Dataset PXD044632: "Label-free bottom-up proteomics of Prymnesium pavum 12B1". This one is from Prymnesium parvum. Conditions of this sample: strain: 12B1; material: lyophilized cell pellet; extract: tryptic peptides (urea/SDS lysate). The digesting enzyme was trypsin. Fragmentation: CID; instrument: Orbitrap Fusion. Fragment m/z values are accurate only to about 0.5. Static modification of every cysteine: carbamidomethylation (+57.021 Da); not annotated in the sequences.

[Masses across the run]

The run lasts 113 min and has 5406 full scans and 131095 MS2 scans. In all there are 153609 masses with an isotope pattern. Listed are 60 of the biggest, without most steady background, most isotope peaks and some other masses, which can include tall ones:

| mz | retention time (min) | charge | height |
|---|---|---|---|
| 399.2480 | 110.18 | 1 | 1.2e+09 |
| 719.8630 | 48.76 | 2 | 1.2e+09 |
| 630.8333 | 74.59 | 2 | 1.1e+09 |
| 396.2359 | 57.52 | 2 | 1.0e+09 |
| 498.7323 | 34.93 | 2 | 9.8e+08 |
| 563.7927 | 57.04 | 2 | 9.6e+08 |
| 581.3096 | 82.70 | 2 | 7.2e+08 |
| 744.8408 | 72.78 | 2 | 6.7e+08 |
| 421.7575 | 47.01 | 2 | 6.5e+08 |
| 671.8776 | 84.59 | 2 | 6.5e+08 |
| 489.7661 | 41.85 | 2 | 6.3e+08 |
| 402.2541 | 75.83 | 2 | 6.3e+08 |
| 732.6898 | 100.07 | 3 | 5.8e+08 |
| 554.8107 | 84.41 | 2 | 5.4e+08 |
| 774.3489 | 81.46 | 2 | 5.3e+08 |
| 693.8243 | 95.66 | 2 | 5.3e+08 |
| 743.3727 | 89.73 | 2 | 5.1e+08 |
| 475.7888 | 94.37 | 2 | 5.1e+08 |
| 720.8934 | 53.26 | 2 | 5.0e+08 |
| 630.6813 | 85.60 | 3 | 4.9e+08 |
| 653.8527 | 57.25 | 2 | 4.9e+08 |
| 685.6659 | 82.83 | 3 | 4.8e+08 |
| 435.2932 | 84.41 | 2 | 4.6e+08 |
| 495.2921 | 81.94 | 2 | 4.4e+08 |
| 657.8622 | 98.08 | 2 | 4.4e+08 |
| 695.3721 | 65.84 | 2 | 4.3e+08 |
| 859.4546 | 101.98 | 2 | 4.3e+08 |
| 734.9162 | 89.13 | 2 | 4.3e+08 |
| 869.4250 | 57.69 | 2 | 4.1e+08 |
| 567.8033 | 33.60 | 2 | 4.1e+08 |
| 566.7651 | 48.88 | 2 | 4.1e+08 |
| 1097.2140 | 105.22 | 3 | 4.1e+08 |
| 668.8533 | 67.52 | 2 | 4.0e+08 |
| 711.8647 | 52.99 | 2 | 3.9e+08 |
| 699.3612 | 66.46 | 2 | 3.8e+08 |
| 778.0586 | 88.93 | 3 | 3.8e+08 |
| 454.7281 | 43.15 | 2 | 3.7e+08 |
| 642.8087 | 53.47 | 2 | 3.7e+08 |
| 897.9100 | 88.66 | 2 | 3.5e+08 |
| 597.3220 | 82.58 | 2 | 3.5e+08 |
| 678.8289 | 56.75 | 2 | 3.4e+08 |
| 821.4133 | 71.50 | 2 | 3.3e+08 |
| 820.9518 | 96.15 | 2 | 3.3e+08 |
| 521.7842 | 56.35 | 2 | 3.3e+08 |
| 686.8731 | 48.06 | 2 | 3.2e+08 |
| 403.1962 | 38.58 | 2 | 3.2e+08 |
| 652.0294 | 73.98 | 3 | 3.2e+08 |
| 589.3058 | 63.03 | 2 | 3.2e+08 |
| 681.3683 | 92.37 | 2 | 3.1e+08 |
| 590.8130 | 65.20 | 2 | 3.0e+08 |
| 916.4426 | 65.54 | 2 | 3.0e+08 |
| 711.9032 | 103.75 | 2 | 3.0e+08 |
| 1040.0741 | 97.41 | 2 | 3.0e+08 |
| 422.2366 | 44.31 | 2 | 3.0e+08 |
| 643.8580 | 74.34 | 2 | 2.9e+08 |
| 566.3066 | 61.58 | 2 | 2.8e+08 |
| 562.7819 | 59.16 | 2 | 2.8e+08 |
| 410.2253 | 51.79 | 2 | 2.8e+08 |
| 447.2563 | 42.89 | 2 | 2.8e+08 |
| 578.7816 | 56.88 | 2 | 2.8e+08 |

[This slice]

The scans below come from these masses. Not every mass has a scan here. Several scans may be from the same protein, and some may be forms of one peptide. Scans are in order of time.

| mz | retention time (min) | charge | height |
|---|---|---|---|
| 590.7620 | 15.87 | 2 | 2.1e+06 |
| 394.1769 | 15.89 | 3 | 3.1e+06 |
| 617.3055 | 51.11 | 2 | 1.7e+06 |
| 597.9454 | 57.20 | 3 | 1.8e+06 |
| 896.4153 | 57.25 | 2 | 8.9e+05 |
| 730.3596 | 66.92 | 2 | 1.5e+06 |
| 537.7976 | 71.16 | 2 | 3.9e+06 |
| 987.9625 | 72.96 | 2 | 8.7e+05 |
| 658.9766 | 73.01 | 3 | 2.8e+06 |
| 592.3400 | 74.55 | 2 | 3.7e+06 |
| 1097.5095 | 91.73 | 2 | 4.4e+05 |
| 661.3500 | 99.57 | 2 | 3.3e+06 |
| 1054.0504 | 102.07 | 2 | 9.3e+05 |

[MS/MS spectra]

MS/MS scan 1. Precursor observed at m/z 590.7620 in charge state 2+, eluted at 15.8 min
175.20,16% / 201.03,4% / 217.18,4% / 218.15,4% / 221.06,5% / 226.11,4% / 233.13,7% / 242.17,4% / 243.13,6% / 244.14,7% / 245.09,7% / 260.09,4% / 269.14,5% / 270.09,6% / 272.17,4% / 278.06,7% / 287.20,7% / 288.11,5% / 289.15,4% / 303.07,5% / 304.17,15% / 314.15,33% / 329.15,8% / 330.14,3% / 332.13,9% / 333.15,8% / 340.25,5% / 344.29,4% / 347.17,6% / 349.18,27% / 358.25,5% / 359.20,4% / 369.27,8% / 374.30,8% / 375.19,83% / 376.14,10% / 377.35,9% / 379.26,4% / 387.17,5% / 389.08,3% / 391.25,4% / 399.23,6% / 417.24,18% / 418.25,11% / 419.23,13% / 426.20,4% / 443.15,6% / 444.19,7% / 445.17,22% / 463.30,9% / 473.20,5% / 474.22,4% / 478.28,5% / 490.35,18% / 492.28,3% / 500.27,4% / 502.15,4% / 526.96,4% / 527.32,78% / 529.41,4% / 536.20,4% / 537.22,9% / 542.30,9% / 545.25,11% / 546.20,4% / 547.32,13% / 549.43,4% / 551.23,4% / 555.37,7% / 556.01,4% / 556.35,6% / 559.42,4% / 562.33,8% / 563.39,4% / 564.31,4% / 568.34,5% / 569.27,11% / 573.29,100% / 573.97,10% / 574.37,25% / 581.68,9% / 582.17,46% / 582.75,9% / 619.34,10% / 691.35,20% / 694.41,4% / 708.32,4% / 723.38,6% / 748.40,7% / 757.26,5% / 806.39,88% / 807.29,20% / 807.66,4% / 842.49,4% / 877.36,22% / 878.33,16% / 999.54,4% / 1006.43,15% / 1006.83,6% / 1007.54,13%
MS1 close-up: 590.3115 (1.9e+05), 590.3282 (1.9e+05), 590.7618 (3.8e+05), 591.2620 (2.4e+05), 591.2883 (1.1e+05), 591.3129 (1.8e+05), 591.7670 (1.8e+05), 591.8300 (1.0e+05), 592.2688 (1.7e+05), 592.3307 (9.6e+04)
Match: FREEEDAER (almost certain)
Source protein: Uncharacterized protein (AB1Y20_016725, A0AB34I945)
Identified fragments: y1 at 175.20, y2 or b2 at 304.17, y3 at 375.19, y3 isotope at 376.14, y4-NH3 at 473.20, y4 at 490.35, b4-NH3 at 545.25, b4-NH3 isotope at 546.20, b4 at 562.33, b4 isotope at 563.39, parent-H2O++ at 582.17, y5 at 619.34, b5 at 691.35, y6 at 748.40, b6 at 806.39, b6 isotope at 807.29, y7 or b7 at 877.36, b8 at 1006.43

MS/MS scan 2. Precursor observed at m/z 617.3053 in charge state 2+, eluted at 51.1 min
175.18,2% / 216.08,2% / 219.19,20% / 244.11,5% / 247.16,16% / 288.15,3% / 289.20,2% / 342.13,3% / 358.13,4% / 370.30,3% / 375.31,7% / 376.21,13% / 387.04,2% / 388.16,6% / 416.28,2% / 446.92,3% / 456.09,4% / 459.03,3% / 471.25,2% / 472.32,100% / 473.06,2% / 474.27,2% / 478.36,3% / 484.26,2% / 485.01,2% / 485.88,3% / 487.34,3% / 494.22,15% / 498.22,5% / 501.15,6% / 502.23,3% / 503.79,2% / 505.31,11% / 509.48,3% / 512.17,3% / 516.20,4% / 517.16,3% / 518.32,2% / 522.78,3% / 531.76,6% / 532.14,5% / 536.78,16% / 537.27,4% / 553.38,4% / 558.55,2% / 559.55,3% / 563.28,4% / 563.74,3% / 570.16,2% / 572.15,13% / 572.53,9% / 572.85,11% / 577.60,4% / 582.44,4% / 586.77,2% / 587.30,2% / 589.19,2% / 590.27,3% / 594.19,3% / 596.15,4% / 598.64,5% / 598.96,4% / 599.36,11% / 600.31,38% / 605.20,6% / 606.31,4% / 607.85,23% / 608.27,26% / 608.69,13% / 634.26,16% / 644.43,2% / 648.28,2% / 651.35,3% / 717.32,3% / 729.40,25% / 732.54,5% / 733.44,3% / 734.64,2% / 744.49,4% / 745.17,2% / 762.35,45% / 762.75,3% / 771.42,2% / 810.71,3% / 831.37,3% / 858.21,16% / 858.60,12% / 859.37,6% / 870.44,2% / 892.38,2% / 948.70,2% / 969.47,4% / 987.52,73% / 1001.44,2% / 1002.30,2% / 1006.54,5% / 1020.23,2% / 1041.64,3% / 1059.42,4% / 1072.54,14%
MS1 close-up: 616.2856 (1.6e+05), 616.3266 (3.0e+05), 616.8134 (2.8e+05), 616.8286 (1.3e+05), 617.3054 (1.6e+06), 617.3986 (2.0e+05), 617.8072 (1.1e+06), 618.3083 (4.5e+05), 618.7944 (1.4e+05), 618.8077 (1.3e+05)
Match: FVEEEQPSLR (almost certain)
Source protein: isocitrate lyase (AB1Y20_013432, A0AB34IGD5)
Identified fragments: y1 at 175.18, a2 at 219.19, b2 at 247.16, y2 at 288.15, y3 at 375.31, b3 at 376.21, y4 at 472.32, y8++ at 494.22, b4 at 505.31, y5-H2O at 582.44, y5 at 600.31, parent-H2O++ at 608.27, b5 at 634.26, y6 at 729.40, b6 at 762.35, y7 at 858.60, y8-H2O at 969.47, y8 at 987.52

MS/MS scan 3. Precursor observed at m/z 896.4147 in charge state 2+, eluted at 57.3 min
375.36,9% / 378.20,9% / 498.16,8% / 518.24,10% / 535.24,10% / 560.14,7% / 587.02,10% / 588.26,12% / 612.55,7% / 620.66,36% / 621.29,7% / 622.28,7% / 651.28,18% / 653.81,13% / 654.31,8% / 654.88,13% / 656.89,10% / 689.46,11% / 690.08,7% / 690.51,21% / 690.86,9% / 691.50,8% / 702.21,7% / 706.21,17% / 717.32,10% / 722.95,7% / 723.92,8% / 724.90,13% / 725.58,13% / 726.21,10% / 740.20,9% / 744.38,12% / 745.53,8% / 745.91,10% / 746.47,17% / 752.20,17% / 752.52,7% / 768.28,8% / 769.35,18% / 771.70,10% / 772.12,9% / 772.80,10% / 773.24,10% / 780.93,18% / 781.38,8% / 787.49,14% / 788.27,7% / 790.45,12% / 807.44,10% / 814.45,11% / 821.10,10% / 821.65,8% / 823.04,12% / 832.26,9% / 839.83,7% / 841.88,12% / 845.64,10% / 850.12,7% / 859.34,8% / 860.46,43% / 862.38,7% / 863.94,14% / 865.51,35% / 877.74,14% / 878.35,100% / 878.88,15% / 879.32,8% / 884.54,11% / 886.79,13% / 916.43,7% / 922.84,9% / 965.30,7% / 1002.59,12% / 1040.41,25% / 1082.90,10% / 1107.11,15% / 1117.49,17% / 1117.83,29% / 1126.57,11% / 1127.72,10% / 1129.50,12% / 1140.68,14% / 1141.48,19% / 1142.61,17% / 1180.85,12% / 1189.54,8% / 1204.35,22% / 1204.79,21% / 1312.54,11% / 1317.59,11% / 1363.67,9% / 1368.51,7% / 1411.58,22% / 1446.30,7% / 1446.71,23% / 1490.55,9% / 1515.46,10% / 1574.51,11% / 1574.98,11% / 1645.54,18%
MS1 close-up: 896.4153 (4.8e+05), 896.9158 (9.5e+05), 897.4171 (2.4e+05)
Match: ACENLSDHLTGNVYAK (almost certain)
Source protein: Uncharacterized protein (AB1Y20_016725, A0AB34I945)
Identified fragments: a5 at 560.14, b5 at 588.26, y6 at 651.28, y7 at 752.20, b7-H2O or y14-H2O++ at 772.12, b7-NH3 at 773.24, y14++ at 780.93, b7 at 790.45, y15++ at 860.46, y8 at 865.51, y9 at 1002.59, b9 at 1040.41, y10 at 1117.49, b10 at 1141.48, b10 isotope at 1142.61, b12 at 1312.54, y12 at 1317.59, b13 at 1411.58, b14 at 1574.51, b15 at 1645.54

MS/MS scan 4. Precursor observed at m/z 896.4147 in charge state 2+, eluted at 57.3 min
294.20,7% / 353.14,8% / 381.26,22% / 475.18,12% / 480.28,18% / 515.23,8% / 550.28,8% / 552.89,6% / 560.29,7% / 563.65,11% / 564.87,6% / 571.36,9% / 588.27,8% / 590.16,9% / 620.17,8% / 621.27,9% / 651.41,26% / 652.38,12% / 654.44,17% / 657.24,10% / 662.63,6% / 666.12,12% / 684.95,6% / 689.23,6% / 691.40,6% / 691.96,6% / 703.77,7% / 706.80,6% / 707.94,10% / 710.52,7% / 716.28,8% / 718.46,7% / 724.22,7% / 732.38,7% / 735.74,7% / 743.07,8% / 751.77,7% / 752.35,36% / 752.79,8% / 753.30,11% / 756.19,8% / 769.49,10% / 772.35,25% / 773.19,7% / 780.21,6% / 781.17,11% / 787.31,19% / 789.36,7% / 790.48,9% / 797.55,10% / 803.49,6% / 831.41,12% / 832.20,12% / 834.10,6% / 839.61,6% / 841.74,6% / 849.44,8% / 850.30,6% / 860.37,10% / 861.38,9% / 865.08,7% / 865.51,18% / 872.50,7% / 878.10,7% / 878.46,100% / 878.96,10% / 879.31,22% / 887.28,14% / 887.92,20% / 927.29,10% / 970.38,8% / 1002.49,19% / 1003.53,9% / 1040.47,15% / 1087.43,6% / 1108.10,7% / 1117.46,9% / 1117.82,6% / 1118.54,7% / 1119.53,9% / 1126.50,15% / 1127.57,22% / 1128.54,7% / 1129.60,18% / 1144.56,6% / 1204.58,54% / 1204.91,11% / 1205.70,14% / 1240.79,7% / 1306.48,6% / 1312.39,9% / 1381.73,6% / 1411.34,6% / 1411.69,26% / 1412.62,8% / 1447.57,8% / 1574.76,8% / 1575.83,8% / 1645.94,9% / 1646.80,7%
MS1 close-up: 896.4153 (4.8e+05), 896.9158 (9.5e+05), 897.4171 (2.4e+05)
Same precursor as scan 3 and at about the same time. The peaks in common include scan 3's b13, b14, y6, y7, y8, y9, y10 and y14++.
Match: ACENLSDHLTGNVYAK (almost certain)
Source protein: Uncharacterized protein (AB1Y20_016725, A0AB34I945)
Identified fragments: y3 at 381.26, b4 at 475.18, y4 at 480.28, a5 at 560.29, b10++ or b5-NH3 at 571.36, b5 at 588.27, y6 at 651.41, y6 isotope at 652.38, b6-H2O at 657.24, y7 at 752.35, b7-H2O at 772.35, b7-H2O isotope at 773.19, y14++ at 781.17, y8 at 865.51, parent-H2O++ at 887.28, b8 at 927.29, y9 at 1002.49, y9 isotope at 1003.53, b9 at 1040.47, y10 at 1117.46, y11 at 1204.58, b13 at 1411.69, b13 isotope at 1412.62, b14 at 1574.76, b14 isotope at 1575.83

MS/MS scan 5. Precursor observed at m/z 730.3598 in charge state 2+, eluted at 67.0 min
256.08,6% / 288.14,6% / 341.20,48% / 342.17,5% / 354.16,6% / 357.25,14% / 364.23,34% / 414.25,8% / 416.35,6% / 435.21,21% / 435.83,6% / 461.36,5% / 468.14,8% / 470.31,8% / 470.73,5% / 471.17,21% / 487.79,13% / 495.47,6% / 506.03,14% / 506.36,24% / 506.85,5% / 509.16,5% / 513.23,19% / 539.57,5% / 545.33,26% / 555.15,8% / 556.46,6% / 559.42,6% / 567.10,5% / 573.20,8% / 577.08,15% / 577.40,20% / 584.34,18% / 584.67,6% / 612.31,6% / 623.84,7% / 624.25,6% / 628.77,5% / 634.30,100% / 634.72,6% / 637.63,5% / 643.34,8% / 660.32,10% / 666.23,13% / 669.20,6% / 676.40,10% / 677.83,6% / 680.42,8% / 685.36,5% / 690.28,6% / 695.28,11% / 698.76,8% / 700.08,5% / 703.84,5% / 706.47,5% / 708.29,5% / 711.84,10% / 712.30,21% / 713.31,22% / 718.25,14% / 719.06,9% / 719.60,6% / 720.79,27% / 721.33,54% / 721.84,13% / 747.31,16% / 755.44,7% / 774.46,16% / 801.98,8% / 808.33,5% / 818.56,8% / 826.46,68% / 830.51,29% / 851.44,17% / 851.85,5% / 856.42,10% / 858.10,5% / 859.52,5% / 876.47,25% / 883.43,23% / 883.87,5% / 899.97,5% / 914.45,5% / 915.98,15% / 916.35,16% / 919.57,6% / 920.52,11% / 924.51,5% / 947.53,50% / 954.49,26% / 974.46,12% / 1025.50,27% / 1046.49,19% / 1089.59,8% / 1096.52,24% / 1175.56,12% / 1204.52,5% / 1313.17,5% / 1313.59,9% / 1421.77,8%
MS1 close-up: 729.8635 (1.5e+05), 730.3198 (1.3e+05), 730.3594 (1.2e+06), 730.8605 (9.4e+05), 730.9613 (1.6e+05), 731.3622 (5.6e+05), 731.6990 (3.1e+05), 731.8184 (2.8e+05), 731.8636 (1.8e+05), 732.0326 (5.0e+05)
Match: AAAAEVAELGAAAGCK (almost certain)
Source protein: Glutamine synthetase (AB1Y20_018322, A0AB34JN44)
Identified fragments: y3 at 364.23, b5 at 414.25, y4 at 435.21, y5 at 506.36, b6 at 513.23, a7 at 556.46, y6 at 577.40, b7 at 584.34, y13++ at 623.84, y7 at 634.30, a8 at 685.36, b8-H2O or y15++ at 695.28, b8 at 713.31, parent-H2O++ at 721.33, y8 at 747.31, b9-H2O at 808.33, b9 at 826.46, y9 at 876.47, b10 at 883.43, y10 at 947.53, b11 at 954.49, b12 at 1025.50, y11 at 1046.49, b13 at 1096.52, y12 at 1175.56, b15 at 1313.59

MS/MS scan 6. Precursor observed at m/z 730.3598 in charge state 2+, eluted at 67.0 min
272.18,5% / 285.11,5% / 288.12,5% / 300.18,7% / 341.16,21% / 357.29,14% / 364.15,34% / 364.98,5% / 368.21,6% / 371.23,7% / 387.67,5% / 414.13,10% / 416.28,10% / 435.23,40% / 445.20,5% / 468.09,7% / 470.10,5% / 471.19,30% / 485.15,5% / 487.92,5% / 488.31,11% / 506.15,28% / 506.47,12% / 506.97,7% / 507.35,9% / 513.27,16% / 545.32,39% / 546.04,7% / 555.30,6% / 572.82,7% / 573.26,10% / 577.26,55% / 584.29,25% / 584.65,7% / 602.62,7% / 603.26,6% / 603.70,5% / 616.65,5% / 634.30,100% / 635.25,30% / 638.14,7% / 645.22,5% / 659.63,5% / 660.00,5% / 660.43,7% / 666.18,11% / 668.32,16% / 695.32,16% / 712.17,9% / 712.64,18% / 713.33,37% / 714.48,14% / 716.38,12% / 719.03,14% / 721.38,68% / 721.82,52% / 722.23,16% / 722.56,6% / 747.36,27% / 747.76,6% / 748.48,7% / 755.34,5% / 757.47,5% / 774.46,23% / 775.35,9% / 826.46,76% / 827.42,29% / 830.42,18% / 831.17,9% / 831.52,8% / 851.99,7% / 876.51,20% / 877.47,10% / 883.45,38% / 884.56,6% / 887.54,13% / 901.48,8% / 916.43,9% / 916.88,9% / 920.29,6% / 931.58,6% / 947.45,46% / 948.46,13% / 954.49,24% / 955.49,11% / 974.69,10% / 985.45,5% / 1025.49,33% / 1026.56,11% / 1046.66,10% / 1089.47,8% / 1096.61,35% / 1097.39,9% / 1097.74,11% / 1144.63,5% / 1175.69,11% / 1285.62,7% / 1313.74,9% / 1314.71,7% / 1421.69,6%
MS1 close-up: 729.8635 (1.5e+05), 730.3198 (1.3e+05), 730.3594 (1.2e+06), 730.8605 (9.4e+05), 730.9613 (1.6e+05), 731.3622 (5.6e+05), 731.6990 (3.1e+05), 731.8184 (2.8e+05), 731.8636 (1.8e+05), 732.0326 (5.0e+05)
The same precursor as scan 5 and at about the same time. The peaks in common include that scan's y5, y6, y7, y8, y9, y10, y11 and y12.
Match: AAAAEVAELGAAAGCK (almost certain)
Source protein: Glutamine synthetase (AB1Y20_018322, A0AB34JN44)
Identified fragments: b4 at 285.11, y3 at 364.15, y3 isotope at 364.98, b5 at 414.13, y4 at 435.23, y5-H2O at 488.31, y5 at 506.15, b6 at 513.27, y6 at 577.26, b7 at 584.29, y7 at 634.30, y7 isotope at 635.25, b8-H2O at 695.32, b8 at 713.33, b8 isotope at 714.48, parent-H2O++ at 721.38, y8 at 747.36, b9 at 826.46, b9 isotope at 827.42, y9 at 876.51, y9 isotope at 877.47, b10 at 883.45, b10 isotope at 884.56, y10 at 947.45, y10 isotope at 948.46, b11 at 954.49, b11 isotope at 955.49, b12 at 1025.49, b12 isotope at 1026.56, y11 at 1046.66, b13 at 1096.61, y12 at 1175.69, a15 at 1285.62, b15 at 1313.74, b15 isotope at 1314.71

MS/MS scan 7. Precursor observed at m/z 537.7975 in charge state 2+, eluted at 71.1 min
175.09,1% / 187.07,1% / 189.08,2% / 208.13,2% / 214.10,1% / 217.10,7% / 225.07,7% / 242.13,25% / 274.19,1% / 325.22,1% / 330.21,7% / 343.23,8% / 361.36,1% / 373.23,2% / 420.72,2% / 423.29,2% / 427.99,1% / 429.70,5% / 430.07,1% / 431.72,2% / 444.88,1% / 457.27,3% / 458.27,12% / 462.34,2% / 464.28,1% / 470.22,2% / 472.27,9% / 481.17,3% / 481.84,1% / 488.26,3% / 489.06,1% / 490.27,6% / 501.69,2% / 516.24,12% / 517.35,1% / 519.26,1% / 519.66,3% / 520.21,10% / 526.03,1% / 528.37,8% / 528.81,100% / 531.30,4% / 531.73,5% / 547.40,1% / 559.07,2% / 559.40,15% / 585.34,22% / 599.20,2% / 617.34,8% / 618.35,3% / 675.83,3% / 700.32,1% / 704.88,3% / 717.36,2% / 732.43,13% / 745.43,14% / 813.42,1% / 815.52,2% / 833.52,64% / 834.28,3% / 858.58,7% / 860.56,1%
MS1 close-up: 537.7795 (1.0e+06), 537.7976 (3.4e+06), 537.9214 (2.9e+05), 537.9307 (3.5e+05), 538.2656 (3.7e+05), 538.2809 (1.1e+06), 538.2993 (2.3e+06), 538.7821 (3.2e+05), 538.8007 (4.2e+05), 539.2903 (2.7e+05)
Match: LQTFPDVVR (almost certain)
Source protein: isocitrate lyase (AB1Y20_013432, A0AB34IGD5)
Identified fragments: b2-NH3 at 225.07, b2 at 242.13, b3 at 343.23, y3 at 373.23, b4-H2O at 472.27, y4 at 488.26, b4 at 490.27, parent-H2O++ at 528.81, a5 at 559.40, y5 at 585.34, y6 at 732.43, y7-H2O at 815.52, y7 at 833.52

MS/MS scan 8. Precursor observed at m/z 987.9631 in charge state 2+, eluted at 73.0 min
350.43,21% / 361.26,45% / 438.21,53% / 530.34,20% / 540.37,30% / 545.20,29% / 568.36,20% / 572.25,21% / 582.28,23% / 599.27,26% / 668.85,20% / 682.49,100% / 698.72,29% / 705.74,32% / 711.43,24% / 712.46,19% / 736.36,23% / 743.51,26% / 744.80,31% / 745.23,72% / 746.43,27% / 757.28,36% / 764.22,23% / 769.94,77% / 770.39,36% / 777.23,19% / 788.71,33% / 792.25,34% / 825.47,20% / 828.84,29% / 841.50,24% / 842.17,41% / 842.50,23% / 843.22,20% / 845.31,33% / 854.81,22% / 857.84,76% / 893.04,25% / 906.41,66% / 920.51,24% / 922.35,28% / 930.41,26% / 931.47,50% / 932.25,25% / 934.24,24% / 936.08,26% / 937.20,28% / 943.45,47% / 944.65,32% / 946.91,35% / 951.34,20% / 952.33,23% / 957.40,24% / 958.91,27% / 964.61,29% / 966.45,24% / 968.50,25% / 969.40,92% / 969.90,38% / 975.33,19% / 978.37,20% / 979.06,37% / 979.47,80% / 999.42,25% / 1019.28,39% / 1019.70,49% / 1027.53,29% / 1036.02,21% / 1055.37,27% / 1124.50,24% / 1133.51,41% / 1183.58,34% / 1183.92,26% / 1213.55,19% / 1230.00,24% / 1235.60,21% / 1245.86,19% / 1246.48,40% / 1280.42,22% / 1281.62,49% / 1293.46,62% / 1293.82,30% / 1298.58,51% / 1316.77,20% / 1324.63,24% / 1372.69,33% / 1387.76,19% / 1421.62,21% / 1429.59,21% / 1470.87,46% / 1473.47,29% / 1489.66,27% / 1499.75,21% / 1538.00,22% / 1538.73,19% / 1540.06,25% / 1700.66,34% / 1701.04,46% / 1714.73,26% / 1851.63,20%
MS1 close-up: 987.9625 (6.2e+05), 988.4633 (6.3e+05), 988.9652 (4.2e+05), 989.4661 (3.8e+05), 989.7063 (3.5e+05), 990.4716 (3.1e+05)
Match: IFGTEEDKVNCPFYQK (almost certain)
Source protein: Uncharacterized protein (AB1Y20_016725, A0AB34I945)
Identified fragments: y3 at 438.21, b5-H2O at 530.34, y5 at 682.49, a7 at 764.22, b7 at 792.25, y6 at 842.17, y14++ at 857.84, b8 at 920.51, y15++ at 931.47, parent-H2O++ at 979.06, b9 at 1019.28, y8 at 1055.37, b10 at 1133.51, y9 at 1183.58, b11 at 1293.46, y10 at 1298.58, y12-H2O at 1538.73, b14 at 1700.66, y14 at 1714.73

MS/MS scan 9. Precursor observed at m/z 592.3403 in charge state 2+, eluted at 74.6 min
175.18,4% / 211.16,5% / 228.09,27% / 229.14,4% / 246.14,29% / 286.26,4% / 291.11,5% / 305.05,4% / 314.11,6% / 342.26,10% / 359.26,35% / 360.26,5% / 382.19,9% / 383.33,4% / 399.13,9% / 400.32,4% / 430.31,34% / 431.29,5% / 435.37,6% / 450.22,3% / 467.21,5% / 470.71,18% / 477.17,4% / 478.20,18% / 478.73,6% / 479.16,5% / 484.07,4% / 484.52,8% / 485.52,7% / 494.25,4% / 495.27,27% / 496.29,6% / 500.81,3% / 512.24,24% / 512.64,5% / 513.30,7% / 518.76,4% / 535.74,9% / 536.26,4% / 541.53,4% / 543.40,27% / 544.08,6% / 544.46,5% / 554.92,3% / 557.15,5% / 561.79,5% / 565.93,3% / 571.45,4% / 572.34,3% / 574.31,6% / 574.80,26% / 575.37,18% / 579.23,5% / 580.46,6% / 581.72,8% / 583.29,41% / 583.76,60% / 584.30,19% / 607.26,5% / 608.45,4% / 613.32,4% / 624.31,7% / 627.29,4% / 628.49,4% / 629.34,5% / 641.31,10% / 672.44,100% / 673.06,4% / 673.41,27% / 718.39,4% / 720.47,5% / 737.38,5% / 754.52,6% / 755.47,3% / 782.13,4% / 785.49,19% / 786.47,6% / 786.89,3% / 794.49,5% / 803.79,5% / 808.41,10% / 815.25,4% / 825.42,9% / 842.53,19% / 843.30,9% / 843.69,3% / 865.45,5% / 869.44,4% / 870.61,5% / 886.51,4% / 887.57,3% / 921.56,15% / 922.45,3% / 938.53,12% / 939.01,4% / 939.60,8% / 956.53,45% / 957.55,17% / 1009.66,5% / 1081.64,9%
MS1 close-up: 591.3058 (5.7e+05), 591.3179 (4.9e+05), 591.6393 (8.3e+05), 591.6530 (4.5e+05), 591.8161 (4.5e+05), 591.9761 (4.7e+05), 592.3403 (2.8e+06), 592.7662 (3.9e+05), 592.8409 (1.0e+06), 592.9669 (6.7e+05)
Match: LNNGIELAIAR (almost certain)
Source protein: isocitrate lyase (AB1Y20_013432, A0AB34IGD5)
Identified fragments: y1 at 175.18, b2-NH3 at 211.16, b2 at 228.09, y2 at 246.14, a3 at 314.11, b3 or y3-NH3 at 342.26, y3 at 359.26, y3 isotope at 360.26, b4-NH3 at 382.19, b4 at 399.13, y4 at 430.31, y4 isotope at 431.29, b5-H2O at 494.25, b5-NH3 at 495.27, b5-NH3 isotope at 496.29, b5 at 512.24, y10++ at 535.74, y5 at 543.40, parent-H2O++ at 583.76, a6 at 613.32, b6-NH3 at 624.31, b6 at 641.31, y6 at 672.44, b7-NH3 at 737.38, b7 at 754.52, b7 isotope at 755.47, y7 at 785.49, y7 isotope at 786.47, b8-NH3 at 808.41, b8 at 825.42, y8 at 842.53, b9-NH3 at 921.56, b9-NH3 isotope at 922.45, b9 at 938.53, y9 at 956.53, y9 isotope at 957.55, b10 at 1009.66

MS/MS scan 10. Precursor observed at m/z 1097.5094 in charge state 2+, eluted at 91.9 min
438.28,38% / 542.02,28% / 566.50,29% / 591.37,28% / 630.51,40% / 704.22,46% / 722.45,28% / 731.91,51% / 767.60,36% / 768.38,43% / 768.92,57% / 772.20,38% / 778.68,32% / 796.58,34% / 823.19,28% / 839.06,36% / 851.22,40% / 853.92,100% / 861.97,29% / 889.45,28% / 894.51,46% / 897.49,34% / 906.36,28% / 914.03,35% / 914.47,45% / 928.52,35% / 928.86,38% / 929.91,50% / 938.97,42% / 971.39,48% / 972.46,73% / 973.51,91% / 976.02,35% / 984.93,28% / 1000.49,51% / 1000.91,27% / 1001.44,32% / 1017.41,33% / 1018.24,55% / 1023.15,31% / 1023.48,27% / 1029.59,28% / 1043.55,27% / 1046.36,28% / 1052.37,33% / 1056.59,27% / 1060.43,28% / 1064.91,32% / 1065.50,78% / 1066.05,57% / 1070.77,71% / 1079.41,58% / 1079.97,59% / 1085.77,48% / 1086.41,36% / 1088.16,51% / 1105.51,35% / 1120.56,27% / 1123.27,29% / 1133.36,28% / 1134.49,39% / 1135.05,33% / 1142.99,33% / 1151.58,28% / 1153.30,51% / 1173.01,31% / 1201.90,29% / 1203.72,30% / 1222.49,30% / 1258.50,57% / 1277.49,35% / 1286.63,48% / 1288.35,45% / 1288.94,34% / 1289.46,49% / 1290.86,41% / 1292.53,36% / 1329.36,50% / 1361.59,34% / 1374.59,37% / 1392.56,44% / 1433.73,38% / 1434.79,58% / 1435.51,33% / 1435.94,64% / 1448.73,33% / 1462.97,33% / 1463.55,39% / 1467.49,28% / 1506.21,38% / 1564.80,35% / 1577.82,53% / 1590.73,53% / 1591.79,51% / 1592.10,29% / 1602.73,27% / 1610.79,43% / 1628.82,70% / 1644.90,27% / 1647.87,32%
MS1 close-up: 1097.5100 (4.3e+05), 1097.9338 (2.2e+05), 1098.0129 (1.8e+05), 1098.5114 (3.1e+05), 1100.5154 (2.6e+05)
Match: none found

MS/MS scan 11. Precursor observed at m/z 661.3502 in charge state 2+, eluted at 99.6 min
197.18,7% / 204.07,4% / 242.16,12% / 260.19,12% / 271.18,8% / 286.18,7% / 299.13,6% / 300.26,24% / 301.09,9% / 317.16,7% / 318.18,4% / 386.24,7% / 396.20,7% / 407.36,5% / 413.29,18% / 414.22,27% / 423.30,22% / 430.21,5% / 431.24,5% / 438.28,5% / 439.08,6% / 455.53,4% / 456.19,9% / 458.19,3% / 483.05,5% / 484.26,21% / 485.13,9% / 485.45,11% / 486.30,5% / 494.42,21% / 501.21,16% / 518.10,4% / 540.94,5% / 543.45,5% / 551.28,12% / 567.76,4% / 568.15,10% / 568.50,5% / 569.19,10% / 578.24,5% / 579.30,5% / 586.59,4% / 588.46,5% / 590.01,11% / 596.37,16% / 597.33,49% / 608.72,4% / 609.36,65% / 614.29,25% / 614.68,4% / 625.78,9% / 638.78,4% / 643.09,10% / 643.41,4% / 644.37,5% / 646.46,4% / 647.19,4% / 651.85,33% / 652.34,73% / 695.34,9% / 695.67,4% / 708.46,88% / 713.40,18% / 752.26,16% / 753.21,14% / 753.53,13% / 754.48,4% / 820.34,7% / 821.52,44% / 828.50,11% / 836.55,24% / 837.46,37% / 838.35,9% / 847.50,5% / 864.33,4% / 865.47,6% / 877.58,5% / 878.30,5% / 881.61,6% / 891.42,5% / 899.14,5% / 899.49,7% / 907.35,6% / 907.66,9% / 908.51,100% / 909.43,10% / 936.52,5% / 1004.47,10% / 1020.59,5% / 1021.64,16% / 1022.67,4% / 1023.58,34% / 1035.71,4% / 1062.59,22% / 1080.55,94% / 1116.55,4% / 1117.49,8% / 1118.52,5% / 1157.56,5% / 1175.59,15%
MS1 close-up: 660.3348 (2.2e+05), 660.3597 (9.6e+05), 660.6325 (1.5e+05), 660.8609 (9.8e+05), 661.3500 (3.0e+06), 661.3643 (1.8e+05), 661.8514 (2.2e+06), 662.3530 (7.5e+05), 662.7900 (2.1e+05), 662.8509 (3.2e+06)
Match: AGLGDSLVDAYLK (almost certain)
Source protein: Glutamine synthetase (AB1Y20_018322, A0AB34JN44)
Identified fragments: b3 at 242.16, y2 at 260.19, a4 at 271.18, b4 at 299.13, a5 at 386.24, b5-H2O at 396.20, b5 at 414.22, y3 at 423.30, y4 at 494.42, b6 at 501.21, b7-H2O at 596.37, y11++ at 597.33, y5 at 609.36, b7 at 614.29, y12++ at 625.78, parent-H2O++ at 652.34, b8-H2O at 695.34, y6 at 708.46, b8 at 713.40, y7 at 821.52, b9 at 828.50, b10 at 899.49, y8 at 908.51, y8 isotope at 909.43, y9 at 1023.58, b11 or y10-H2O at 1062.59, y10 at 1080.55, b12-H2O at 1157.56, b12 at 1175.59

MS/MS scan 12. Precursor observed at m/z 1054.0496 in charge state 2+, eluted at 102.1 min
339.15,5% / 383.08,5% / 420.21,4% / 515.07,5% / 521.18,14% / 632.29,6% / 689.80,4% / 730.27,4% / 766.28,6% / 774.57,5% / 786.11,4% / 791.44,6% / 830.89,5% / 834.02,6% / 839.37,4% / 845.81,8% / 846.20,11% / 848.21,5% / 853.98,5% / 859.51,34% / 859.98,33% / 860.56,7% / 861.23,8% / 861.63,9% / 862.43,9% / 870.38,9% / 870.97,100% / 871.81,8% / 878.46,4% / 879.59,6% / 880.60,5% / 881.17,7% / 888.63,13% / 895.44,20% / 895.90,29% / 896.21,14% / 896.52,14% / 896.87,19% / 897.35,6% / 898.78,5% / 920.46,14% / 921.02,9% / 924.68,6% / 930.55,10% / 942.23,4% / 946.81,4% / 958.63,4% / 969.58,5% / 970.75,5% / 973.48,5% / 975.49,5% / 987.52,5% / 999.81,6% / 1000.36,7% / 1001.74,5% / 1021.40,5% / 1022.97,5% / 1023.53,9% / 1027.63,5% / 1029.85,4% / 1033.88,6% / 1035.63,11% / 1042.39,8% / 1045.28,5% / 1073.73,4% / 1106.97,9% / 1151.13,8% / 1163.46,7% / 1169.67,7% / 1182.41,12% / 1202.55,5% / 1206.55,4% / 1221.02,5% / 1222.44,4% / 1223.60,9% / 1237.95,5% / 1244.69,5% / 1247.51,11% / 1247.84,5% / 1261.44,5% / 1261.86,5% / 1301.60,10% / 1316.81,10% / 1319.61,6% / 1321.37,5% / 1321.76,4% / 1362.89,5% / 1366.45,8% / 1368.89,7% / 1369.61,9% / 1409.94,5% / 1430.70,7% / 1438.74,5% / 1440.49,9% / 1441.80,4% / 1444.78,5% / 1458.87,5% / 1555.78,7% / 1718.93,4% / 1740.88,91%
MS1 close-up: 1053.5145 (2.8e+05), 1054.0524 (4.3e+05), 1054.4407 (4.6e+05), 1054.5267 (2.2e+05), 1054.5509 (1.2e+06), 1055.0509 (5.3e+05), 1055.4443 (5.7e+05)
Match: GPLVPGQQQQVLAELESDAK (almost certain)
Source protein: CCR4-NOT transcription complex subunit 11 (AB1Y20_019460, A0AB34JSM8)
Identified fragments: a4 at 339.15, y4 at 420.21, b6 at 521.18, b7-NH3 at 632.29, y7 at 791.44, y8 at 862.43, y16++ at 870.97, b9-NH3 at 888.63, y17++ at 920.46, y9 at 975.49, y11 at 1202.55, b13 at 1316.81, y13-NH3 at 1441.80, y13 at 1458.87, y16 at 1740.88

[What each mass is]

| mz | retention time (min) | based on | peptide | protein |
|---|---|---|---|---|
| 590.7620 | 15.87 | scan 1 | FREEEDAER | Uncharacterized protein (A0AB34I945) |
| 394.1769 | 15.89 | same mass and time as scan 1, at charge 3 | FREEEDAER | Uncharacterized protein (A0AB34I945) |
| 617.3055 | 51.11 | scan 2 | FVEEEQPSLR | isocitrate lyase (A0AB34IGD5) |
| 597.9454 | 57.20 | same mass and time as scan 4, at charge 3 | ACENLSDHLTGNVYAK | Uncharacterized protein (A0AB34I945) |
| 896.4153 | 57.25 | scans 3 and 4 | ACENLSDHLTGNVYAK | Uncharacterized protein (A0AB34I945) |
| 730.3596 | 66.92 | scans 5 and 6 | AAAAEVAELGAAAGCK | Glutamine synthetase (A0AB34JN44) |
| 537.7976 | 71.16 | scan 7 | LQTFPDVVR | isocitrate lyase (A0AB34IGD5) |
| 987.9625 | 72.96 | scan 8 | IFGTEEDKVNCPFYQK | Uncharacterized protein (A0AB34I945) |
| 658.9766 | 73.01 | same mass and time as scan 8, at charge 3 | IFGTEEDKVNCPFYQK | Uncharacterized protein (A0AB34I945) |
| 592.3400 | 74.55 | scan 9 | LNNGIELAIAR | isocitrate lyase (A0AB34IGD5) |
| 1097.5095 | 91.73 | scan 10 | unknown | - |
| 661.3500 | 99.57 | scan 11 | AGLGDSLVDAYLK | Glutamine synthetase (A0AB34JN44) |
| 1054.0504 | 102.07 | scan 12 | GPLVPGQQQQVLAELESDAK | CCR4-NOT transcription complex subunit 11 (A0AB34JSM8) |

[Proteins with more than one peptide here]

- Scans 1, 3, 4 and 8: 3 peptides of Uncharacterized protein (AB1Y20_016725, A0AB34I945). These scans cover residues 8-23 and 100-124 of its 371 residues.
- Scans 2, 7 and 9: 3 peptides of isocitrate lyase (AB1Y20_013432, A0AB34IGD5). These scans cover residues 387-395, 432-441 and 474-484 of its 673 residues.
- Scans 5, 6 and 11: 2 peptides of Glutamine synthetase (AB1Y20_018322, A0AB34JN44). These scans cover residues 45-60 and 453-465 of its 489 residues.